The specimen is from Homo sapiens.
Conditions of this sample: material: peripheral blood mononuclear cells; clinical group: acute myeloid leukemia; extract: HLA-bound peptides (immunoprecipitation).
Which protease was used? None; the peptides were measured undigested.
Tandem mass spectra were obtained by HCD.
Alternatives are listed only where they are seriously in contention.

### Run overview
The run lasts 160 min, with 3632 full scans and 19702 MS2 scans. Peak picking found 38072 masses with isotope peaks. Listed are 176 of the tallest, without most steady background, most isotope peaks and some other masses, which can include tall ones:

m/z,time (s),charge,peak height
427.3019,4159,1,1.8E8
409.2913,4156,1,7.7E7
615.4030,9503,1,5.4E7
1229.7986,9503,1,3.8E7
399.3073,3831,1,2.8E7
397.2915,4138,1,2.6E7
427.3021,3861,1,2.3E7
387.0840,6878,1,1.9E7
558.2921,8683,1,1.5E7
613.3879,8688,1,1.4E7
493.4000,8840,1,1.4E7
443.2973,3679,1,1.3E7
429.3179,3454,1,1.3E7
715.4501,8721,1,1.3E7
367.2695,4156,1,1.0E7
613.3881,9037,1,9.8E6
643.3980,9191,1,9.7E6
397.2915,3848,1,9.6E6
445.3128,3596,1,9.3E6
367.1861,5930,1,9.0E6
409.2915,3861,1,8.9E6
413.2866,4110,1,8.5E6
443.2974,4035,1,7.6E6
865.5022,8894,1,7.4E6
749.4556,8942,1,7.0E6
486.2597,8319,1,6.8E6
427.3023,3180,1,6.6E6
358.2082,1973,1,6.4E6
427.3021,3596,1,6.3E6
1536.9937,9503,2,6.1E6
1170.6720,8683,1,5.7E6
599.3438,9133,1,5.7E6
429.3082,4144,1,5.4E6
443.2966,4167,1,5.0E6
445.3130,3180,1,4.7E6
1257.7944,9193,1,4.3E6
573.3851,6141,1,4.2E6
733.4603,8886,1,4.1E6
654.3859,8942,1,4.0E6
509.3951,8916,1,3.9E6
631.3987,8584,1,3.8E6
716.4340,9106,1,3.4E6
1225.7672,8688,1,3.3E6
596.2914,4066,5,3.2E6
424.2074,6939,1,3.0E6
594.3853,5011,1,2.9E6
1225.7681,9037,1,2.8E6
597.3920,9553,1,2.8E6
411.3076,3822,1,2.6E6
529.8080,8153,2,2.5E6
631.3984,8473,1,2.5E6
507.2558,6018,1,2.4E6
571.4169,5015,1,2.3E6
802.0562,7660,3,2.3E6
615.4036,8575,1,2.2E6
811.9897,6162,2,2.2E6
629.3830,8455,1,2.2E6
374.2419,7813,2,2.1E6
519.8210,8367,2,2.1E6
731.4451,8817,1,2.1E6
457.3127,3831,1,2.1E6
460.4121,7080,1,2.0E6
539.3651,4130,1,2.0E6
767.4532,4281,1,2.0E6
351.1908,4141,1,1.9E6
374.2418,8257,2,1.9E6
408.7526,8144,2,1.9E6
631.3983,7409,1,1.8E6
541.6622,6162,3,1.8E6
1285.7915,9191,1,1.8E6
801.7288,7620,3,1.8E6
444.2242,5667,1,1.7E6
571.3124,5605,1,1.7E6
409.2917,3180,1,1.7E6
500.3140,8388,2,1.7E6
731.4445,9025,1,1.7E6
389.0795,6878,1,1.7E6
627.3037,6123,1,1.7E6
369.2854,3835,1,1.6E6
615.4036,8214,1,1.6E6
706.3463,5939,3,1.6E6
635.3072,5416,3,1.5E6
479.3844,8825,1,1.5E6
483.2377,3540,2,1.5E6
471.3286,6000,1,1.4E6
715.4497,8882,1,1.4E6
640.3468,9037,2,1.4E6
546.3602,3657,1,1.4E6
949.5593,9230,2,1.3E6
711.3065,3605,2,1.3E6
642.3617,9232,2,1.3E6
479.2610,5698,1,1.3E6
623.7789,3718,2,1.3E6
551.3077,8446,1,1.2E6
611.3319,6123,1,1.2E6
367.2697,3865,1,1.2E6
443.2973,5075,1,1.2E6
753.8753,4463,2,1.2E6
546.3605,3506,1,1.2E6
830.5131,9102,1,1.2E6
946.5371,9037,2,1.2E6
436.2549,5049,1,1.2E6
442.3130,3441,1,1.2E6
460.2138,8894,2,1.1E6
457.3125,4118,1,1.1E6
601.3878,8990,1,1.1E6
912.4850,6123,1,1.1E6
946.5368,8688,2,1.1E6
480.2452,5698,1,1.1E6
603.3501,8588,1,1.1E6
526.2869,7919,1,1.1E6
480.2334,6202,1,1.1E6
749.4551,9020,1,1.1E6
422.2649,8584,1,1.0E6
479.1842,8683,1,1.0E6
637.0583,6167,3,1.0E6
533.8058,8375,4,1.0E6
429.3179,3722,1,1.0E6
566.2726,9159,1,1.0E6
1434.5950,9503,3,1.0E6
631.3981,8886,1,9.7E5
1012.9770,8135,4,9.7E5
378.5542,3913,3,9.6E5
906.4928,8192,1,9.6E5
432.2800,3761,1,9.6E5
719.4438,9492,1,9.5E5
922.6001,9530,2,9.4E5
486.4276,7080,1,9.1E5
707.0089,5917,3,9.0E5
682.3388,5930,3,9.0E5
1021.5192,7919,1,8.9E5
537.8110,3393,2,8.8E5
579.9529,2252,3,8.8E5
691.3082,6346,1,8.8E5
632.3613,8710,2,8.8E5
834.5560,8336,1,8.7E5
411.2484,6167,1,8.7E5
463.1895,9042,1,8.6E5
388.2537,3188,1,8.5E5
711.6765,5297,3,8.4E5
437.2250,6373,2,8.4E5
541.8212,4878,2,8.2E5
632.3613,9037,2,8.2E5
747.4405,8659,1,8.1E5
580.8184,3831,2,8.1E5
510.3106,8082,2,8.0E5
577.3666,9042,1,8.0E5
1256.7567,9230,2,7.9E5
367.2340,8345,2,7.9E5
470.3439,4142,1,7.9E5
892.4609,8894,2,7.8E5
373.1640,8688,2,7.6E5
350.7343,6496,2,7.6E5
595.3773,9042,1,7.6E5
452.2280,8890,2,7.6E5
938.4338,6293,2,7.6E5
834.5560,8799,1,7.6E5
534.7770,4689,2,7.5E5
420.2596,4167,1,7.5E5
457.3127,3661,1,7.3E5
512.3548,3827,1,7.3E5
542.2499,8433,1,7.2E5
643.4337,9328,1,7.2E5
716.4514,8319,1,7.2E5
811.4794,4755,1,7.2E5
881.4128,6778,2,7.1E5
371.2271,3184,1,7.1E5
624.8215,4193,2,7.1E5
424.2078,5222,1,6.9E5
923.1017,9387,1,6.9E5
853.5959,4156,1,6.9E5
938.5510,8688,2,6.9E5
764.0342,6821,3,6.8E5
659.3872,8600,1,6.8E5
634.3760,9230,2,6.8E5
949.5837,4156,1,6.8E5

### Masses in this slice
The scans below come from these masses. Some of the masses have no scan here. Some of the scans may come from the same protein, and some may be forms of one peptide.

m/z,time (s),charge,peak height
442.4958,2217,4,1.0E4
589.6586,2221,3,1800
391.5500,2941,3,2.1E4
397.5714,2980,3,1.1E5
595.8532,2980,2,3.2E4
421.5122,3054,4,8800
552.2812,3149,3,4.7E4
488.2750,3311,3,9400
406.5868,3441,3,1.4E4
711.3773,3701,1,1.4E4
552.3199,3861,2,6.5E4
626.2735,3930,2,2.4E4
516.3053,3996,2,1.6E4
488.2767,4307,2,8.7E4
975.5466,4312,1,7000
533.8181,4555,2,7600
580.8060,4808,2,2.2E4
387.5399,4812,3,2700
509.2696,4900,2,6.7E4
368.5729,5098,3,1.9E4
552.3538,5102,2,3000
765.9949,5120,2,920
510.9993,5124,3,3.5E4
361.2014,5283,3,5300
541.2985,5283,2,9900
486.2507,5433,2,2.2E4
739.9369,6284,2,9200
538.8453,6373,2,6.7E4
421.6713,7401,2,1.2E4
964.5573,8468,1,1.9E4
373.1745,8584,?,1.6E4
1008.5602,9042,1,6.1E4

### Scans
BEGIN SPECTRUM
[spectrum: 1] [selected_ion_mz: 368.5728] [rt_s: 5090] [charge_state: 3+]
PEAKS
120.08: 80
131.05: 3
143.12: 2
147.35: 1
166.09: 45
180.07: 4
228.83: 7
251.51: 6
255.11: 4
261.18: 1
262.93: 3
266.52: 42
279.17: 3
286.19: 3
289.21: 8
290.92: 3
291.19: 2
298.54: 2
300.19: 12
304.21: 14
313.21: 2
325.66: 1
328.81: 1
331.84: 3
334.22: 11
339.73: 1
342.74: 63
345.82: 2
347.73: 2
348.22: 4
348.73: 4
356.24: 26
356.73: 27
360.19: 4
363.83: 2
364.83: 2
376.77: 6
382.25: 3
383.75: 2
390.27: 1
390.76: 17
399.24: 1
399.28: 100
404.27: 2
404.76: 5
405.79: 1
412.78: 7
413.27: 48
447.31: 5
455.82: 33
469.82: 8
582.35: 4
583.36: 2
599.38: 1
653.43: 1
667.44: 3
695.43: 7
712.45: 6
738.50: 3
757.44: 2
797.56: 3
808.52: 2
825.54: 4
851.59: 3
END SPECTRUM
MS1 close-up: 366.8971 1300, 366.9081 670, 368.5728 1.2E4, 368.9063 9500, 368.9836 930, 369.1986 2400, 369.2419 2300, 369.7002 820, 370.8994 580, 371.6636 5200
Likeliest peptide: RTRKGILLF
Certainty: secure, 98%
Could also be: nothing close
Protein: Proteolipid protein 2 (PLP2, Q04941)
Peak assignments:
ion	m/z
immonium F	120.08
y1	166.09
y2	279.17
b5-H2O(2+)	291.19
b5(2+)	300.19
b6-H2O(2+)	347.73
b6-NH3(2+)	348.22
b6(2+)	356.73
b7-H2O(2+)	404.27
b7-NH3(2+)	404.76
b7(2+)	413.27
b8(2+)	469.82
b5-NH3	582.35
b5	599.38
b6-NH3	695.43
b6	712.45
b7-NH3	808.52
b7	825.54

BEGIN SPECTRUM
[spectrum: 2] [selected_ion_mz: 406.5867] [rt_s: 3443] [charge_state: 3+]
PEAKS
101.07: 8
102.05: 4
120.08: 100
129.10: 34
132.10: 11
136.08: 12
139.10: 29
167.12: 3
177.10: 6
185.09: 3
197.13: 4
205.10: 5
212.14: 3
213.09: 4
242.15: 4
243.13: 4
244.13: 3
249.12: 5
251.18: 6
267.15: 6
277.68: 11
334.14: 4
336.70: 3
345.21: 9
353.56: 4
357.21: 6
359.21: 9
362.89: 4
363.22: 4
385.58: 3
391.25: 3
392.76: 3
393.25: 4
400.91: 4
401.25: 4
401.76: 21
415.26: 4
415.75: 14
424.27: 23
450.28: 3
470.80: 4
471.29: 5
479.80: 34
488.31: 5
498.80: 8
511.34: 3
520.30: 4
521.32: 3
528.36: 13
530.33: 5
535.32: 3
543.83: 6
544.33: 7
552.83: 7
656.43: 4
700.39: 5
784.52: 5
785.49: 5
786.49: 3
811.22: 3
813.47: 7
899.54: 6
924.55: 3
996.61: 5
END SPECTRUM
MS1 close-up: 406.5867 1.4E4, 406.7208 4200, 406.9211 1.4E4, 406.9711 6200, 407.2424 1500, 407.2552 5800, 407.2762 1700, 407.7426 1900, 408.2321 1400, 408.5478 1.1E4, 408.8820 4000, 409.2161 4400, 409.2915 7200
Likeliest peptide: QRLRYIKQL
Certainty: secure, 98%
Could also be: nothing close
Protein: Deoxynucleoside triphosphate triphosphohydrolase SAMHD1 (SAMHD1, Q9Y3Z3)
Peak assignments:
ion	m/z
a1	101.07
y1	132.10
immonium Y	136.08
y2-H2O	242.15
y2-NH3	243.13
y4(2+)	251.18
b4(2+)	277.68
b5(2+)	359.21
p-NH3(3+)	400.91
p-NH3(3+) iso1	401.25
b6(2+)	415.75
b7-H2O(2+)	470.80
b7-NH3(2+)	471.29
b7(2+)	479.80
b8-NH3(2+)	535.32
b8(2+)	543.83
b5-NH3	700.39
b6-NH3	813.47

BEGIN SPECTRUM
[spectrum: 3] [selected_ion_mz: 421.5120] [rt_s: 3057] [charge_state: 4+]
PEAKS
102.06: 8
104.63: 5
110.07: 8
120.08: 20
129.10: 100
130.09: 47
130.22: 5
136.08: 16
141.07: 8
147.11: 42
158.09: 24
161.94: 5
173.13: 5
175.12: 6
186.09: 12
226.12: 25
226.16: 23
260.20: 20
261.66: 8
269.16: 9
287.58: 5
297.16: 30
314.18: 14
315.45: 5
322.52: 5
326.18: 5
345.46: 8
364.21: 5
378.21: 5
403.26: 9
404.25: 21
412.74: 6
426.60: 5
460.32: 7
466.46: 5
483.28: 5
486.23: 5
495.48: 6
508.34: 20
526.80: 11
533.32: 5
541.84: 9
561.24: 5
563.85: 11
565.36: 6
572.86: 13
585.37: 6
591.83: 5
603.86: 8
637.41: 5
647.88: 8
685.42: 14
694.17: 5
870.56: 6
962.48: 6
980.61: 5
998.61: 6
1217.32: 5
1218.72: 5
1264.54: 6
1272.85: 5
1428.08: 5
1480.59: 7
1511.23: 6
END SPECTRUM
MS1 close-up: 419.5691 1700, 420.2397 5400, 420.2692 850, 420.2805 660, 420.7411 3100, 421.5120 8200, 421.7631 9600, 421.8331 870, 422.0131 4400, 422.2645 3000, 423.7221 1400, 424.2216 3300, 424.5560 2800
Likeliest peptide: KNAPKEASRLKSILK
Certainty: probable, 90%
Could also be: nothing close
Protein: Protein LLP homolog (LLPH, Q9BRT6)
Peak assignments:
ion	m/z
immonium E	102.06
y1-H2O	129.10
y1-NH3	130.09
y1	147.11
b2-NH3	226.12
y2	260.20
b5-NH3(2+)	261.66
b3-NH3	297.16
b3	314.18
b6-NH3(2+)	326.18
y4	460.32
y9(2+)	508.34
y10-H2O(2+)	563.85
y10(2+)	572.86
b11-NH3(2+)	603.86
y12(2+)	685.42

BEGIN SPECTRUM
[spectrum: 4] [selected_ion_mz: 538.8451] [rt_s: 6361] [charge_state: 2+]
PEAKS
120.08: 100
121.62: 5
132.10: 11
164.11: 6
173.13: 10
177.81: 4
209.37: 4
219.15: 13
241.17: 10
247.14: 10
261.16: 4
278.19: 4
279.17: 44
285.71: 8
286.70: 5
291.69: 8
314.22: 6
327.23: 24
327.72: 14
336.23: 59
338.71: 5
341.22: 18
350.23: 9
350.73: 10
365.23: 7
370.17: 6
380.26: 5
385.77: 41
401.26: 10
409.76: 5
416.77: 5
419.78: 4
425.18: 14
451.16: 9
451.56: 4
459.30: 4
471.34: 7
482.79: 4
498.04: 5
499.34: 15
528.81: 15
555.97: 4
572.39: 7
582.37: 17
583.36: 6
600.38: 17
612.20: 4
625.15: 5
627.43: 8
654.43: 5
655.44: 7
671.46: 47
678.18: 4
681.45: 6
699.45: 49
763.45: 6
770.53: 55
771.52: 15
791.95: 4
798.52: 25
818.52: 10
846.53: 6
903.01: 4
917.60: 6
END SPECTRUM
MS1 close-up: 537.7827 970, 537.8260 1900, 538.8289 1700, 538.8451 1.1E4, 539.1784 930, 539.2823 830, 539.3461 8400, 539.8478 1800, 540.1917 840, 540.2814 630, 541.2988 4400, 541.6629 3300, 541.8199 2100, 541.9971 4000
Likeliest peptide: RTKITVVFL
Certainty: secure, 99%
Could also be: nothing close
Protein: Integrin alpha-E (ITGAE, P38570)
Peak assignments:
ion	m/z
immonium F	120.08
y1	132.10
b4-H2O(2+)	241.17
y2-H2O	261.16
y2	279.17
b5-H2O(2+)	291.69
b6-H2O(2+)	341.22
b6(2+)	350.23
y4-H2O	459.30
a4	471.34
b4	499.34
a5	572.39
b5-H2O	582.37
b5-NH3	583.36
b5	600.38
a6	671.46
b6	699.45
a7	770.53
b7	798.52

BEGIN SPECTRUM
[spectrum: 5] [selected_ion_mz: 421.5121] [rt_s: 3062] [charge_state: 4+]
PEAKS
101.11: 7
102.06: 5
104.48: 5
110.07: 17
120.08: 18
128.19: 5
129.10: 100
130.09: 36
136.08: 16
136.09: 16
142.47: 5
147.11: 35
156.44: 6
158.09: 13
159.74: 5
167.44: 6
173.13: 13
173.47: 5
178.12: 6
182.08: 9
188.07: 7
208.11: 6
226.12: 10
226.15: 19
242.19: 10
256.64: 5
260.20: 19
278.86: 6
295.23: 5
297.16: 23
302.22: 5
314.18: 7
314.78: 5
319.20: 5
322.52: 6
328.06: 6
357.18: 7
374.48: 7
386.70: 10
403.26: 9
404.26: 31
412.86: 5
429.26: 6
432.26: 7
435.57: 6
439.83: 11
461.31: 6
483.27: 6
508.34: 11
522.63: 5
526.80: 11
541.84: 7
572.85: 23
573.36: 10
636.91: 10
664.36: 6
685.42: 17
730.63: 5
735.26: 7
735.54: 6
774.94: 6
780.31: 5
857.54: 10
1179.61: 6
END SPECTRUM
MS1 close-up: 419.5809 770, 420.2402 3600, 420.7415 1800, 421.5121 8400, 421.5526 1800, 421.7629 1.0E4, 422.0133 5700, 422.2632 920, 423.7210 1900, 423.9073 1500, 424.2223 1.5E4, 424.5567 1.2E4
Same precursor as scan 3 and at about the same time. The peaks in common include scan 3's b3, y1, y2, y9(2+), y10(2+) and y12(2+).
Likeliest peptide: KNAPKEASRLKSILK
Certainty: probable, 90%
Could also be: nothing close
Protein: Protein LLP homolog (LLPH, Q9BRT6)
Peak assignments:
ion	m/z
a1	101.11
immonium E	102.06
y1-H2O	129.10
y1-NH3	130.09
y1	147.11
b2-NH3	226.12
y2-H2O	242.19
y2	260.20
b3-NH3	297.16
b3	314.18
y9(2+)	508.34
y10(2+)	572.85
y11(2+)	636.91
y12(2+)	685.42

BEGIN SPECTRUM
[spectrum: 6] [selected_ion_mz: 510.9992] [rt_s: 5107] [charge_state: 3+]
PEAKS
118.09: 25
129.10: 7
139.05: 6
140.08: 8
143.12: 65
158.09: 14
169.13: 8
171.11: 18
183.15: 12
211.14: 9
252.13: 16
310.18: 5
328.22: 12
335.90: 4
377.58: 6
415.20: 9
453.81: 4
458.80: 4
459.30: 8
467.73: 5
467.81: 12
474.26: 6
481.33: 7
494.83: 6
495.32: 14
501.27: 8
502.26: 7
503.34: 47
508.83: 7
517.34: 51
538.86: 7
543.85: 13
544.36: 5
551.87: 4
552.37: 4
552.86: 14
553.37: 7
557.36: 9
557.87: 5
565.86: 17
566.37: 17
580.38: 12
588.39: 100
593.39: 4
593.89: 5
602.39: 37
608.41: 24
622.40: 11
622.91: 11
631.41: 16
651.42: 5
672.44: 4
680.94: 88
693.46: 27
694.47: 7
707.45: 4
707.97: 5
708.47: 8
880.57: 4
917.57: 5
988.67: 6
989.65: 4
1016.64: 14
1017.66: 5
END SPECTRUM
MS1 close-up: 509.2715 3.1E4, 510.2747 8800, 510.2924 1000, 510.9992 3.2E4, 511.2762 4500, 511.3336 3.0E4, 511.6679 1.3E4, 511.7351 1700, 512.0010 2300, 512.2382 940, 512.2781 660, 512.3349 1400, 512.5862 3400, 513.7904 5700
Likeliest peptide: AVPVKRPRVTVPLV
Certainty: probable, 90%
Could also be: nothing close
Protein: RNA-binding protein Raly (RALY, Q9UKM9)
Peak assignments:
ion	m/z
y1	118.09
a2	143.12
b2	171.11
y3	328.22
b5	495.32
b10-H2O(2+)	543.85
b10(2+)	552.86
b11-H2O(2+)	593.39
b11-H2O(2+) iso1	593.89
b11(2+)	602.39
y12(2+)	680.94
b13(2+)	707.45
y8	880.57

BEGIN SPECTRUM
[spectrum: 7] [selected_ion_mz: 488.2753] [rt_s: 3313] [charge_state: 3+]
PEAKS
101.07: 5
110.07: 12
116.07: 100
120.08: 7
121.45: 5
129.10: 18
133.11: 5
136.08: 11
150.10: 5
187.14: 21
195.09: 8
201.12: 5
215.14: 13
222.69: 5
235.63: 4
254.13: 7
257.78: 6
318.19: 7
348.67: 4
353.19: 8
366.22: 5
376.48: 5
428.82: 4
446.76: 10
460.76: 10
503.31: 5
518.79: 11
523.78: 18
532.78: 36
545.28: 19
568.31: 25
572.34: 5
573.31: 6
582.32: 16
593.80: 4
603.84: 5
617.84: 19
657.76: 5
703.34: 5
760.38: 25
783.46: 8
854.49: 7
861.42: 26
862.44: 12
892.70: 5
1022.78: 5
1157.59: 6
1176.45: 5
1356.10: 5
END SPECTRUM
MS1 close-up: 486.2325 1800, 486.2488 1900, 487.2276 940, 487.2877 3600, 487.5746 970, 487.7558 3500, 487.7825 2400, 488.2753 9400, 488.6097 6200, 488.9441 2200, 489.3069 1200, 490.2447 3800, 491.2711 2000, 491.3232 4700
Likeliest peptide: NRVGKVEHGSVALP
Certainty: secure, 99%
Could also be: nothing close
Protein: Talin-1 (TLN1, Q9Y490)
Peak assignments:
ion	m/z
immonium H	110.07
y1	116.07
HG internal	195.09
b2-NH3	254.13
b3-NH3	353.19
b8(2+)	460.76
y10(2+)	518.79
b10-H2O(2+)	523.78
b10(2+)	532.78
b11-H2O(2+)	573.31
b11(2+)	582.32
b12(2+)	617.84
b7	783.46

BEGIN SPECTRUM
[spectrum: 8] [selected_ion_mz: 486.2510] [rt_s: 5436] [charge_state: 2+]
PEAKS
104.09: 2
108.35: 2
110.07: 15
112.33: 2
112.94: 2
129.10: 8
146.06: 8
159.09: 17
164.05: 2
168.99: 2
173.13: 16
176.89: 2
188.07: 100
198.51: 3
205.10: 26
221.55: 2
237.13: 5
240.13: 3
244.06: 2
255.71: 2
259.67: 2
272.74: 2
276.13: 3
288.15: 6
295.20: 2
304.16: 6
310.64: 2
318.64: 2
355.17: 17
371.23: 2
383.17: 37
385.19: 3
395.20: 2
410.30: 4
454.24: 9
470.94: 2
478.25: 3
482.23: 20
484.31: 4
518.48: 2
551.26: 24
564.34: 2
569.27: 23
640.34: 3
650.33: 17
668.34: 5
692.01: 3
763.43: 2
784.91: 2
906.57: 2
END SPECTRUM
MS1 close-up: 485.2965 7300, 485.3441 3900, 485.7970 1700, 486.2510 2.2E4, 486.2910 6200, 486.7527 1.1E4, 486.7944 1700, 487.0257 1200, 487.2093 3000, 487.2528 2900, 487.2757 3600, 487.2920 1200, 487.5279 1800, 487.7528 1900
Likeliest peptide: SSAHVSVVW
Certainty: secure, 99%
Could also be: nothing close
Protein: Integrin alpha-E (ITGAE, P38570)
Peak assignments:
ion	m/z
immonium H	110.07
immonium W	159.09
y1	205.10
HV internal	237.13
b6-H2O(2+)	276.13
y2	304.16
a4	355.17
b4	383.17
SAHV internal	395.20
a5	454.24
b5	482.23
b6-H2O	551.26
b6	569.27
a7	640.34
b7-H2O	650.33
b7	668.34

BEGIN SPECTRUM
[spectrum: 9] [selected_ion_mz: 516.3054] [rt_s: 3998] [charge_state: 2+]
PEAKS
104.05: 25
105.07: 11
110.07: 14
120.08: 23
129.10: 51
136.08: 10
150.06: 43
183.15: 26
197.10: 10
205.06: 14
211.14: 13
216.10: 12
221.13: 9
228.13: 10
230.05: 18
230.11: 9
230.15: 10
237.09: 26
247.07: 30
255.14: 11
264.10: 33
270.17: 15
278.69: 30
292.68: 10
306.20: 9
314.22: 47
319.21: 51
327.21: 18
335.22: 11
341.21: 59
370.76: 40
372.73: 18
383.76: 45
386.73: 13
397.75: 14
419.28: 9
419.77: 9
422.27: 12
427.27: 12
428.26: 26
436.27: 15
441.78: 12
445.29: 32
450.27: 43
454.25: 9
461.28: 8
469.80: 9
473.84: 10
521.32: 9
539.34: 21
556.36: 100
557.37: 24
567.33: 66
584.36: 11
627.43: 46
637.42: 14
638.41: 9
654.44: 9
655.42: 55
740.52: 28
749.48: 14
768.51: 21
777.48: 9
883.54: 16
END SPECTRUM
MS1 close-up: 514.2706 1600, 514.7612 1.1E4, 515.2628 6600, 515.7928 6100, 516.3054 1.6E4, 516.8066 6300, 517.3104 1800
Likeliest peptide: GRITKVLNM
Certainty: secure, 99%
Could also be: nothing close
Protein: Structural maintenance of chromosomes protein 2 (SMC2, O95347)
Peak assignments:
ion	m/z
immonium M	104.05
y1	150.06
b2-NH3	197.10
y2-NH3	247.07
y2	264.10
b5(2+)	278.69
b6-H2O(2+)	319.21
b3	327.21
b4	428.26
b8(2+)	441.78
b5-NH3	539.34
b5	556.36
a6	627.43
b6-H2O	637.42
b6	655.42
a7	740.52
b7	768.51

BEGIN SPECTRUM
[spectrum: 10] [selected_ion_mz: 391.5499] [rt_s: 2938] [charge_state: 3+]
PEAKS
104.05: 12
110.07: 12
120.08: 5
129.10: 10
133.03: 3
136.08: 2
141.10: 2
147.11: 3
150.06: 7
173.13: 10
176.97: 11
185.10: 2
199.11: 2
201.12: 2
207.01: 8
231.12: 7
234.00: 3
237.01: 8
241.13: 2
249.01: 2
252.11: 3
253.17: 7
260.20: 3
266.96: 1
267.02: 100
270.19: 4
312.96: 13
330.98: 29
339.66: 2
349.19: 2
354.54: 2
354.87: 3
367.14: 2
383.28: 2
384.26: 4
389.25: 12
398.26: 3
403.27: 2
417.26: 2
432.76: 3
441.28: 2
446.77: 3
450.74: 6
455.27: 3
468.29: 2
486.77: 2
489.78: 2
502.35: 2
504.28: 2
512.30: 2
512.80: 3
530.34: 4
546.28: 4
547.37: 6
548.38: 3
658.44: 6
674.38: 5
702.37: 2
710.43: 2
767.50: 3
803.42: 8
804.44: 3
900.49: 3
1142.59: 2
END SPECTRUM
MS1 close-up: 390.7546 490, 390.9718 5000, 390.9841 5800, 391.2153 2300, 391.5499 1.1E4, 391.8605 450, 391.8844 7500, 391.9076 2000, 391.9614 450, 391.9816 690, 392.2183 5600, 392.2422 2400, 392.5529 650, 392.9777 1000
Likeliest peptide: IRIFKHNNM
Certainty: secure, 99%
Could also be: nothing close
Protein: Serine palmitoyltransferase 2 (SPTLC2, O15270)
Peak assignments:
ion	m/z
immonium M	104.05
immonium H	110.07
immonium F	120.08
y1	150.06
b2-NH3	253.17
b2	270.19
b3	383.28
b6-H2O(2+)	389.25
b6(2+)	398.26
RIF internal	417.26
b7-NH3(2+)	446.77
b7(2+)	455.27
a4	502.35
b8(2+)	512.30
b4	530.34
b5	658.44

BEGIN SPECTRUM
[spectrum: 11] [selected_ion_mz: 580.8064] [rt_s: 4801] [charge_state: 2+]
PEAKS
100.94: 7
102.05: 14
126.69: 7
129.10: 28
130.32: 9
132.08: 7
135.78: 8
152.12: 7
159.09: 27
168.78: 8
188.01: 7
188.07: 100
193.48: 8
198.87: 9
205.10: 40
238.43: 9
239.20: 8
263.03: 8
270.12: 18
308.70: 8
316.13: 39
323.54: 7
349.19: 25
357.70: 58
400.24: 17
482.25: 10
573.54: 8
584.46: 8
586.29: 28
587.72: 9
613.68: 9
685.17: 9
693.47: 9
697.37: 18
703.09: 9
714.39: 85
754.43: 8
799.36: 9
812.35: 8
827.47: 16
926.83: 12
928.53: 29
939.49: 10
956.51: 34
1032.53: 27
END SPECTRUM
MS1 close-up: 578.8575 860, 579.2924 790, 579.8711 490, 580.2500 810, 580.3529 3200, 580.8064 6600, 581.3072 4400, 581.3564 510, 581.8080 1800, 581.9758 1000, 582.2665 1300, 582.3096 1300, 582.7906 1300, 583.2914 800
Likeliest peptide: KSIRNDIEW
Certainty: secure, 99%
Could also be: nothing close
Protein: Mid1-interacting protein 1 (MID1IP1, Q9NPA3)
Peak assignments:
ion	m/z
immonium E	102.05
immonium W	159.09
y1	205.10
y2-H2O	316.13
b6-NH3(2+)	349.19
b6(2+)	357.70
b6-NH3	697.37
b6	714.39
b7	827.47
a8	928.53
b8-NH3	939.49
b8	956.51

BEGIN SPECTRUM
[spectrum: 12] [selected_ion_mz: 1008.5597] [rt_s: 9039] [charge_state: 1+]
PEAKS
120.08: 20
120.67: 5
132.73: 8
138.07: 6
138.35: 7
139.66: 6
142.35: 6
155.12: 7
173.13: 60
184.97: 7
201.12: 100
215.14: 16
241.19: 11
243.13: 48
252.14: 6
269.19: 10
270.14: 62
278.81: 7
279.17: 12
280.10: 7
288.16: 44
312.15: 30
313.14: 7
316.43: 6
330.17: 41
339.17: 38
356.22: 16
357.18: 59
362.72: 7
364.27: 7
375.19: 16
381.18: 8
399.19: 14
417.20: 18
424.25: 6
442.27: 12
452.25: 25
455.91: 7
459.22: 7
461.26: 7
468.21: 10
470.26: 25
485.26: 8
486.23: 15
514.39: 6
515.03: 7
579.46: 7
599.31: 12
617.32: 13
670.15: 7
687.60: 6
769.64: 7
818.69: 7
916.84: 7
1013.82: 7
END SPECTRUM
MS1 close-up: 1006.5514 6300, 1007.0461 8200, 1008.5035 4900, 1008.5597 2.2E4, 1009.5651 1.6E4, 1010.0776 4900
Likeliest peptide: SLSSLELFL
Certainty: secure, 98%
Could also be: nothing close
Protein: Coiled-coil domain-containing protein 91 (CCDC91, Q7Z6B0)
Peak assignments:
ion	m/z
immonium F	120.08
a2	173.13
b2	201.12
y2	279.17
b3	288.16
SLE-H2O internal	312.15
SLE internal	330.17
LEL internal	356.22
b4-H2O	357.18
b4	375.19
SSLE internal	417.20
b5-H2O	470.26
b6-H2O	599.31
b6	617.32

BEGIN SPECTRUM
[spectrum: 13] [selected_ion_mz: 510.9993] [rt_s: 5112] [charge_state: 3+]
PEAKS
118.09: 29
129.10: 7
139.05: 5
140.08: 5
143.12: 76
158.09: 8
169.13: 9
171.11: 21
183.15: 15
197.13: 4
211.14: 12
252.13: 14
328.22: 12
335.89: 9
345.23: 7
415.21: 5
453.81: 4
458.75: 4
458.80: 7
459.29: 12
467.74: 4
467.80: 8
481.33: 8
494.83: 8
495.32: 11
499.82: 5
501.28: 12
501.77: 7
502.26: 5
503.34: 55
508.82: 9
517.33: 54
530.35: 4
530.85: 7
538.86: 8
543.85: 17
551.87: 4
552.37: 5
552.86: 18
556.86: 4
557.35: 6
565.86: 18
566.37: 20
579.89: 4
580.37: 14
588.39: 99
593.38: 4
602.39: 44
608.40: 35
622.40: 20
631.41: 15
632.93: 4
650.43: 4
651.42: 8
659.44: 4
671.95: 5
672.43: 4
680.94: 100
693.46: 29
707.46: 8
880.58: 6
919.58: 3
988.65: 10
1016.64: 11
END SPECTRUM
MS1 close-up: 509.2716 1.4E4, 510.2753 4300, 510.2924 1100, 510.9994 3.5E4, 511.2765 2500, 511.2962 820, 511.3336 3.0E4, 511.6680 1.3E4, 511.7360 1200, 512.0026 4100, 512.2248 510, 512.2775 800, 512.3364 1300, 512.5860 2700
The same precursor as scan 6 and at about the same time. The peaks in common include that scan's b5, b10(2+), b11(2+), b13(2+), y1, y3, y8 and y12(2+).
Likeliest peptide: AVPVKRPRVTVPLV
Certainty: probable, 90%
Could also be: nothing close
Protein: RNA-binding protein Raly (RALY, Q9UKM9)
Peak assignments:
ion	m/z
y1	118.09
a2	143.12
b2	171.11
y3	328.22
PVKR internal	481.33
b5	495.32
b10-H2O(2+)	543.85
b10(2+)	552.86
b11-H2O(2+)	593.38
b11(2+)	602.39
y12-NH3(2+)	672.43
y12(2+)	680.94
b13(2+)	707.46
y8	880.58

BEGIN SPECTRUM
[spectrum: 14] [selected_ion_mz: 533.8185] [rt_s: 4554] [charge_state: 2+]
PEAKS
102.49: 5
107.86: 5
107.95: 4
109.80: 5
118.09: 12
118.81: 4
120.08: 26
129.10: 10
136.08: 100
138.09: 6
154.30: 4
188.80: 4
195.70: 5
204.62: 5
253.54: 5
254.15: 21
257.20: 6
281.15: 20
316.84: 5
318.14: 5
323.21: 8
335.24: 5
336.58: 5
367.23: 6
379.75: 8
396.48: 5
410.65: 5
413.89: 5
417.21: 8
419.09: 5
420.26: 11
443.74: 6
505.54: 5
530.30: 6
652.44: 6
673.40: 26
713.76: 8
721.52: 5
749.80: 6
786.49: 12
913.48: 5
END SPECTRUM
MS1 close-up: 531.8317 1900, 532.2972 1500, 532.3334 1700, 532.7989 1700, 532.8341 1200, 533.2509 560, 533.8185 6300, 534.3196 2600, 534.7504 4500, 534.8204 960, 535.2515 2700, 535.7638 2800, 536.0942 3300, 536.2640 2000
Likeliest peptide: KKYPGVIYV
Certainty: secure, 99%
Could also be: nothing close
Protein: Ceroid-lipofuscinosis neuronal protein 6 (CLN6, Q9NWW5)
Peak assignments:
ion	m/z
y1	118.09
immonium Y	136.08
PGV internal	254.15
b2	257.20
y2	281.15
YPG internal	318.14
PGVI internal	367.23
YPGV internal	417.21
b3	420.26
PGVIY internal	530.30
b6	673.40
b7	786.49

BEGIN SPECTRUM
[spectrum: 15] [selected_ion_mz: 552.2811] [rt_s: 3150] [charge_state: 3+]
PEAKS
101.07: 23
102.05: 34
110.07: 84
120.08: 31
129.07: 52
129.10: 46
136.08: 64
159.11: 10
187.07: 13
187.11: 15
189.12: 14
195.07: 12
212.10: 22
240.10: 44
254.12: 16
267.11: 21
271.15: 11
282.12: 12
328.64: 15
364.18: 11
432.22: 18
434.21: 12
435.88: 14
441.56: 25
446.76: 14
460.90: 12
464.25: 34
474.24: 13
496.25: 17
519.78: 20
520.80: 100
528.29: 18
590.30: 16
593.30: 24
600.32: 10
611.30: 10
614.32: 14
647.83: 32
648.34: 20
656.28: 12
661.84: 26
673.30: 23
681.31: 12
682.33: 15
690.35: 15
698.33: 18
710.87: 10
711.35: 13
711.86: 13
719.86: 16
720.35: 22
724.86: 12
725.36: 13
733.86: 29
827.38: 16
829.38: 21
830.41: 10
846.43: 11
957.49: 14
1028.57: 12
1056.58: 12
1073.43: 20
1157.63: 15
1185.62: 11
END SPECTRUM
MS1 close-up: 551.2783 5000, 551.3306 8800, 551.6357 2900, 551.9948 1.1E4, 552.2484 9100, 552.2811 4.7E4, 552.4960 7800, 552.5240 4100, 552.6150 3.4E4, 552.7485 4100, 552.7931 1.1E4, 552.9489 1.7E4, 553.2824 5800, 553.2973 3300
Likeliest peptide: [Gln->pyro-Glu]-QQYNRVGKVEHGSVA
Certainty: secure, 99%
Could also be: nothing close
Protein: Talin-1 (TLN1, Q9Y490)
Peak assignments:
ion	m/z
immonium Q	101.07
immonium E	102.05
immonium H	110.07
immonium Y	136.08
y2	189.12
a2	212.10
b2	240.10
HGS internal	282.12
b5-NH3(2+)	328.64
YNR internal	434.21
b9-H2O(2+)	519.78
b10(2+)	593.30
b5-NH3	656.28
b11(2+)	661.84
b5	673.30
b12(2+)	690.35
b13-H2O(2+)	724.86
b13-NH3(2+)	725.36
b13(2+)	733.86
b7	829.38
b8	957.49
b10	1185.62

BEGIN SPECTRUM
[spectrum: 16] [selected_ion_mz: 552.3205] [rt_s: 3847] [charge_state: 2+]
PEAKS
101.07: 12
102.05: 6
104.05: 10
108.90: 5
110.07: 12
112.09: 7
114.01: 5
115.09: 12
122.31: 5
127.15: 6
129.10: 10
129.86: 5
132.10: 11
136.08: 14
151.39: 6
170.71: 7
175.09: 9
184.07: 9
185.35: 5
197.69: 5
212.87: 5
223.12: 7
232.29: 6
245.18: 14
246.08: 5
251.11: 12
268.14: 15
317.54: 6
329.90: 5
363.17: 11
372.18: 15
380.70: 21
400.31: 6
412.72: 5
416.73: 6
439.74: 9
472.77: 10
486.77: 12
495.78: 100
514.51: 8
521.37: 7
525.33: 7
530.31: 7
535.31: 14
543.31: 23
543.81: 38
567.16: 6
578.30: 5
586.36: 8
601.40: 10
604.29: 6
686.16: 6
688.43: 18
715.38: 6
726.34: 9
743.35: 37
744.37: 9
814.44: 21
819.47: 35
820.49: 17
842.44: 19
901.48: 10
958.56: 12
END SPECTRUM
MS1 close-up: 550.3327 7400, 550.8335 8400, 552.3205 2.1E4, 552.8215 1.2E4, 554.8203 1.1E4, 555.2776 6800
Likeliest peptide: QRMSTRVLL
Certainty: secure, 99%
Could also be: nothing close
Protein: Eukaryotic translation initiation factor 3 subunit A (EIF3A, Q14152)
Peak assignments:
ion	m/z
a1	101.07
immonium M	104.05
immonium R-NH3	112.09
y1	132.10
y2	245.18
b2-NH3	268.14
b6-NH3(2+)	372.18
b6(2+)	380.70
b8(2+)	486.77
p-H2O(2+)	543.31
p-NH3(2+)	543.81
y5	601.40
b5	604.29
y6	688.43
b6-NH3	743.35
y7	819.47
b7-NH3	842.44
y8-NH3	958.56

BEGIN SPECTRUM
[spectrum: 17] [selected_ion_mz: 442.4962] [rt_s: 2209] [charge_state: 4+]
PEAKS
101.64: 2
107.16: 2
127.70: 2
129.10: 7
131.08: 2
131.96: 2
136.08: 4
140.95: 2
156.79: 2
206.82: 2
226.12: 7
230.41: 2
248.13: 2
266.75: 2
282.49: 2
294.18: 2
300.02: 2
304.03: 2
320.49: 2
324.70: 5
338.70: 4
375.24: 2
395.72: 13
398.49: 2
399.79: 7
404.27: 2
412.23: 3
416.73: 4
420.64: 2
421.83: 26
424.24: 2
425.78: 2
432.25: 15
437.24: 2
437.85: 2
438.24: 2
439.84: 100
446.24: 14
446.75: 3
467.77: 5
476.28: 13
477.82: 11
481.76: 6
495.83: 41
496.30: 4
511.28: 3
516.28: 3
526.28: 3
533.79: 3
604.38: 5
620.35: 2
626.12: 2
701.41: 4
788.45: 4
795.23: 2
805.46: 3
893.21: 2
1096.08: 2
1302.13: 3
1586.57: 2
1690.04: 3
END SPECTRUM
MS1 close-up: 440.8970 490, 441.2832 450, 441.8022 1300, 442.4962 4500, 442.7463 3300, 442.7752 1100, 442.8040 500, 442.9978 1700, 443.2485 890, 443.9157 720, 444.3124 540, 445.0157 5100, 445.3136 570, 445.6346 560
Likeliest peptide: RRLSYNTASNKTRLS
Certainty: secure, 99%
Could also be: nothing close
Protein: Large ribosomal subunit protein eL34 (RPL34, P49207)
Peak assignments:
ion	m/z
immonium Y	136.08
y5-NH3(2+)	294.18
b5(2+)	338.70
y3	375.24
b6(2+)	395.72
b7-H2O(2+)	437.24
p-NH3(4+)	438.24
b7(2+)	446.24
y4	476.28
b8(2+)	481.76
b4-NH3	496.30
b9-H2O(2+)	516.28
y5	604.38
y7	805.46

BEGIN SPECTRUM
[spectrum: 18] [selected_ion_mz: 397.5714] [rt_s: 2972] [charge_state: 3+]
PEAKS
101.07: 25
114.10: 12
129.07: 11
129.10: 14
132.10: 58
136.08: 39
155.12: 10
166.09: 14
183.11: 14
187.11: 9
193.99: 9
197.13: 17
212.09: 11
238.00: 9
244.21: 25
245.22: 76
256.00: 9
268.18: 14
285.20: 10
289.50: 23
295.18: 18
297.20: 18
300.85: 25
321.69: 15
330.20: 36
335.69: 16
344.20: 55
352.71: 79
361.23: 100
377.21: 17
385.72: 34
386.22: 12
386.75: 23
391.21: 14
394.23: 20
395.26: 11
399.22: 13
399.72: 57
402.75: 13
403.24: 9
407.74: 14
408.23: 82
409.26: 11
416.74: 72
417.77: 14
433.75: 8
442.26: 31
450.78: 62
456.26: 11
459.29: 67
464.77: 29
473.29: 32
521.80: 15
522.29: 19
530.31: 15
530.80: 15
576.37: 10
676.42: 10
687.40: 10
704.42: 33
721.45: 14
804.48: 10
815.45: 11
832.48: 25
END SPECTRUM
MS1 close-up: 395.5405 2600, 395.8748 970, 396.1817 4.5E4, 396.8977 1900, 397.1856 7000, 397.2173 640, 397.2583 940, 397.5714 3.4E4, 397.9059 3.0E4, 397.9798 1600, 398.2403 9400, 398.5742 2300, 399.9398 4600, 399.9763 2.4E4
Likeliest peptide: KRKYQQLNL
Certainty: secure, 99%
Could also be: nothing close
Protein: Integrin alpha-E (ITGAE, P38570)
Peak assignments:
ion	m/z
immonium Q	101.07
y1	132.10
immonium Y	136.08
b2-NH3	268.18
b2	285.20
b5-NH3(2+)	344.20
b5(2+)	352.71
b6-H2O(2+)	407.74
b6-NH3(2+)	408.23
b6(2+)	416.74
b7-NH3(2+)	464.77
b7(2+)	473.29
b8-NH3(2+)	521.80
b8(2+)	530.31
b8(2+) iso1	530.80
b4	576.37
a5	676.42
b5-NH3	687.40
b5	704.42
b6-NH3	815.45
b6	832.48

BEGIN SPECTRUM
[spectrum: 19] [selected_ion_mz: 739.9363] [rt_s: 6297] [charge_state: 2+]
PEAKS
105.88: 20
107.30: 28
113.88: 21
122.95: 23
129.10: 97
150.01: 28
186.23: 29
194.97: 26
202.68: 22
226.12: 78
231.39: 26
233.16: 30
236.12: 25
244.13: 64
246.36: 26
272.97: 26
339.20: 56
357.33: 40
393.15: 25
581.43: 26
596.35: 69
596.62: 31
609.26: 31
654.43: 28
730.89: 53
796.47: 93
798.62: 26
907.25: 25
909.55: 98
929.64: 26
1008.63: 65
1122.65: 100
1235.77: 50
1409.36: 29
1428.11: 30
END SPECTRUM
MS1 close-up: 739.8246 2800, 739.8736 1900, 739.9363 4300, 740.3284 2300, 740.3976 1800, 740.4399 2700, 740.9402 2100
Likeliest peptide: DKLNVITVGPRGPL
Certainty: probable, 90%
Could also be: nothing close
Protein: Catalase (CAT, P04040)
Peak assignments:
ion	m/z
b2-H2O	226.12
b2	244.13
b3-H2O	339.20
y6	596.35
y8	796.47
y9	909.55
y10	1008.63
y11	1122.65
y12	1235.77

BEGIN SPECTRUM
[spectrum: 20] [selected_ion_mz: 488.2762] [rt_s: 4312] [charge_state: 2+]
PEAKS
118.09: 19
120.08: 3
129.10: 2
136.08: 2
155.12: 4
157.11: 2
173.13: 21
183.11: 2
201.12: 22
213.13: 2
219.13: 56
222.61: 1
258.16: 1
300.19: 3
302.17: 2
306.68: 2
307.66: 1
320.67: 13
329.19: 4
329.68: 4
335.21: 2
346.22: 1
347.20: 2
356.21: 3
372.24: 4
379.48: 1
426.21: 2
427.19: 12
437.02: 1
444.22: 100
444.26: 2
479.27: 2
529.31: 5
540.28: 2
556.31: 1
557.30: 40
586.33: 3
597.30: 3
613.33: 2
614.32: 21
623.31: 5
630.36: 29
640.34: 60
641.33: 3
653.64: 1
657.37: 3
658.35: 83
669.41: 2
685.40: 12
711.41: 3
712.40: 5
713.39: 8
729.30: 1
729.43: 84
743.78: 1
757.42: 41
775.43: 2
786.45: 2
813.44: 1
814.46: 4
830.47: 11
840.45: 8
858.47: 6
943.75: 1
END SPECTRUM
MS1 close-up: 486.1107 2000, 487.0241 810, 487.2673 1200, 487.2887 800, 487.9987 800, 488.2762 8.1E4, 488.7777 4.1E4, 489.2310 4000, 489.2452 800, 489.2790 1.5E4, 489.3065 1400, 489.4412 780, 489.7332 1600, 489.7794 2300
Likeliest peptide: RTADITVTV
Certainty: secure, 99%
Could also be: nothing close
Protein: Integrin alpha-E (ITGAE, P38570)
Peak assignments:
ion	m/z
y1	118.09
y2-H2O	201.12
y2	219.13
b4(2+)	222.61
b2	258.16
y3-H2O	300.19
TVT internal	302.17
b6-H2O(2+)	320.67
b3	329.19
b6(2+)	329.68
b4-H2O	426.21
b4-NH3	427.19
b4	444.22
p-H2O(2+)	479.27
a5	529.31
b5-NH3	540.28
b5	557.30
a6	630.36
b6-H2O	640.34
b6-NH3	641.33
b6	658.35
a7	729.43
b7	757.42
a8	830.47
b8-H2O	840.45
b8	858.47

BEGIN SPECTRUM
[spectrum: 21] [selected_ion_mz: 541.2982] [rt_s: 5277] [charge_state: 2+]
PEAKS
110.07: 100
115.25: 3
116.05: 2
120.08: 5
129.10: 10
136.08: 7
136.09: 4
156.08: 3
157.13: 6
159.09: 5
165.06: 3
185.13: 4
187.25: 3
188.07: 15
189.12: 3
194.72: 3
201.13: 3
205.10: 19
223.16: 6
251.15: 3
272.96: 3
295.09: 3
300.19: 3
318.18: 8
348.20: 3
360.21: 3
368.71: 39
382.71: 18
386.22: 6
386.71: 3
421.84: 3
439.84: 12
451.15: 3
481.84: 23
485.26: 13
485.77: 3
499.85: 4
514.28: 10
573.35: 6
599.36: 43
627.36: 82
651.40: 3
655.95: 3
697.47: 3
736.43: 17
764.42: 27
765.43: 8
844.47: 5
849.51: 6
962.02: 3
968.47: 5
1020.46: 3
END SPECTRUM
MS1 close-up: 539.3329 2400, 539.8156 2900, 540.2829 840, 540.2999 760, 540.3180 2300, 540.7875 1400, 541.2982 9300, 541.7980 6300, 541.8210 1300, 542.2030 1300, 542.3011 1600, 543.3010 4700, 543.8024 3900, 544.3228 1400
Likeliest peptide: ASARAGIHLW
Certainty: secure, 99%
Could also be: nothing close
Protein: Melanoma-associated antigen F1 (MAGEF1, Q9HAY2)
Peak assignments:
ion	m/z
immonium H	110.07
immonium W	159.09
y1	205.10
IH-CO internal	223.16
IH internal	251.15
y2	318.18
b8(2+)	382.71
b4	386.22
b6	514.28
a7	599.36
b7	627.36
a8	736.43
b8	764.42

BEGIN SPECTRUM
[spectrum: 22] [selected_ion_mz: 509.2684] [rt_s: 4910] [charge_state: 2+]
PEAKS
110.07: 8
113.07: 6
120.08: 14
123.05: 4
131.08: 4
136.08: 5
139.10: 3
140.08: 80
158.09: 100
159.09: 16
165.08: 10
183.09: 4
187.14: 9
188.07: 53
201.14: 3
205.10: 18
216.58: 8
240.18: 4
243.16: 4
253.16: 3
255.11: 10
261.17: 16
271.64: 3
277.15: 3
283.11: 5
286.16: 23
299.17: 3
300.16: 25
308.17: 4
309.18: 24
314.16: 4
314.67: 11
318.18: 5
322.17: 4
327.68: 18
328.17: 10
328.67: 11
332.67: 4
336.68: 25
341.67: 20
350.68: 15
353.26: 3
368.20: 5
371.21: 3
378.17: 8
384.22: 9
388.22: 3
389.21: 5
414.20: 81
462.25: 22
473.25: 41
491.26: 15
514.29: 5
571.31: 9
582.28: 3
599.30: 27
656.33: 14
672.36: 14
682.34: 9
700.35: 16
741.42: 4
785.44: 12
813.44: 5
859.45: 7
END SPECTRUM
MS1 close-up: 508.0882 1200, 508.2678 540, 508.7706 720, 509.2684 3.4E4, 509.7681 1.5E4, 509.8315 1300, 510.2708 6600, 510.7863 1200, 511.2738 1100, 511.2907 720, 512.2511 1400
Likeliest peptide: GTFRHTLW
Certainty: probable, 90%
Could also be: nothing close
Protein: E3 ubiquitin-protein ligase RNF213 (RNF213, Q63HN8)
Peak assignments:
ion	m/z
immonium H	110.07
immonium F	120.08
a2	131.08
immonium W	159.09
y1	205.10
b5(2+)	300.16
y2	318.18
b6-H2O(2+)	341.67
b6(2+)	350.68
b4	462.25
a5	571.31
b5-NH3	582.28
b5	599.30
a6	672.36
b6-H2O	682.34
b6	700.35
y6	859.45

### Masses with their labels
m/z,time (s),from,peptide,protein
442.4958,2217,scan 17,RRLSYNTASNKTRLS,RPL34
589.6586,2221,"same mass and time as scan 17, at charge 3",RRLSYNTASNKTRLS,RPL34
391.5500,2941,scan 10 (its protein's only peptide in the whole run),IRIFKHNNM,SPTLC2 (rests on one peptide)
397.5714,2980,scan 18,KRKYQQLNL,ITGAE
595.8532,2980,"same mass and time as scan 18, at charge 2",KRKYQQLNL,ITGAE
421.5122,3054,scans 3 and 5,KNAPKEASRLKSILK,LLPH
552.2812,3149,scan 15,[Gln->pyro-Glu]-QQYNRVGKVEHGSVA,TLN1
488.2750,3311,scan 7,NRVGKVEHGSVALP,TLN1
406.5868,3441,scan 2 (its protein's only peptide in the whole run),QRLRYIKQL,SAMHD1 (rests on one peptide)
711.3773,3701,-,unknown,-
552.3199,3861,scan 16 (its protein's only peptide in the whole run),QRMSTRVLL,EIF3A (rests on one peptide)
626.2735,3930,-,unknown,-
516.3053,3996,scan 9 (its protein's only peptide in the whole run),GRITKVLNM,SMC2 (rests on one peptide)
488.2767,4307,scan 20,RTADITVTV,ITGAE
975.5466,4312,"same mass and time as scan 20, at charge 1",RTADITVTV,ITGAE
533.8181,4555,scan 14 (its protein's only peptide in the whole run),KKYPGVIYV,CLN6 (rests on one peptide)
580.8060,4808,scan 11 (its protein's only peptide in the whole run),KSIRNDIEW,MID1IP1 (rests on one peptide)
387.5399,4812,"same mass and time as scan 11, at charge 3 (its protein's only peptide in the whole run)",KSIRNDIEW,MID1IP1 (rests on one peptide)
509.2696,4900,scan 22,GTFRHTLW,RNF213
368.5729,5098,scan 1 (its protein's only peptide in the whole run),RTRKGILLF,PLP2 (rests on one peptide)
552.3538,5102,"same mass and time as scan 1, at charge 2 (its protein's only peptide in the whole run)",RTRKGILLF,PLP2 (rests on one peptide)
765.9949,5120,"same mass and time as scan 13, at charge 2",AVPVKRPRVTVPLV,RALY
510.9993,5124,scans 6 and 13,AVPVKRPRVTVPLV,RALY
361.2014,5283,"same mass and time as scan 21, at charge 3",ASARAGIHLW,MAGEF1
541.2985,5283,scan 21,ASARAGIHLW,MAGEF1
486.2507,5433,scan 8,SSAHVSVVW,ITGAE
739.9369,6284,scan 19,DKLNVITVGPRGPL,CAT
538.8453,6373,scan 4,RTKITVVFL,ITGAE
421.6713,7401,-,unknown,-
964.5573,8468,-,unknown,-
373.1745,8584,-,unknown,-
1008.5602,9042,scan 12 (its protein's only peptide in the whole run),SLSSLELFL,CCDC91 (rests on one peptide)

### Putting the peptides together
- Scans 4, 8, 18 and 20: 4 peptides of Integrin alpha-E (ITGAE, P38570). These scans cover residues 917-925, 935-943, 1109-1117 and 1153-1161 of its 1179 residues.
- Scans 7 and 15: 2 peptides of Talin-1 (TLN1, Q9Y490). These scans cover residues 434-450 of its 2541 residues.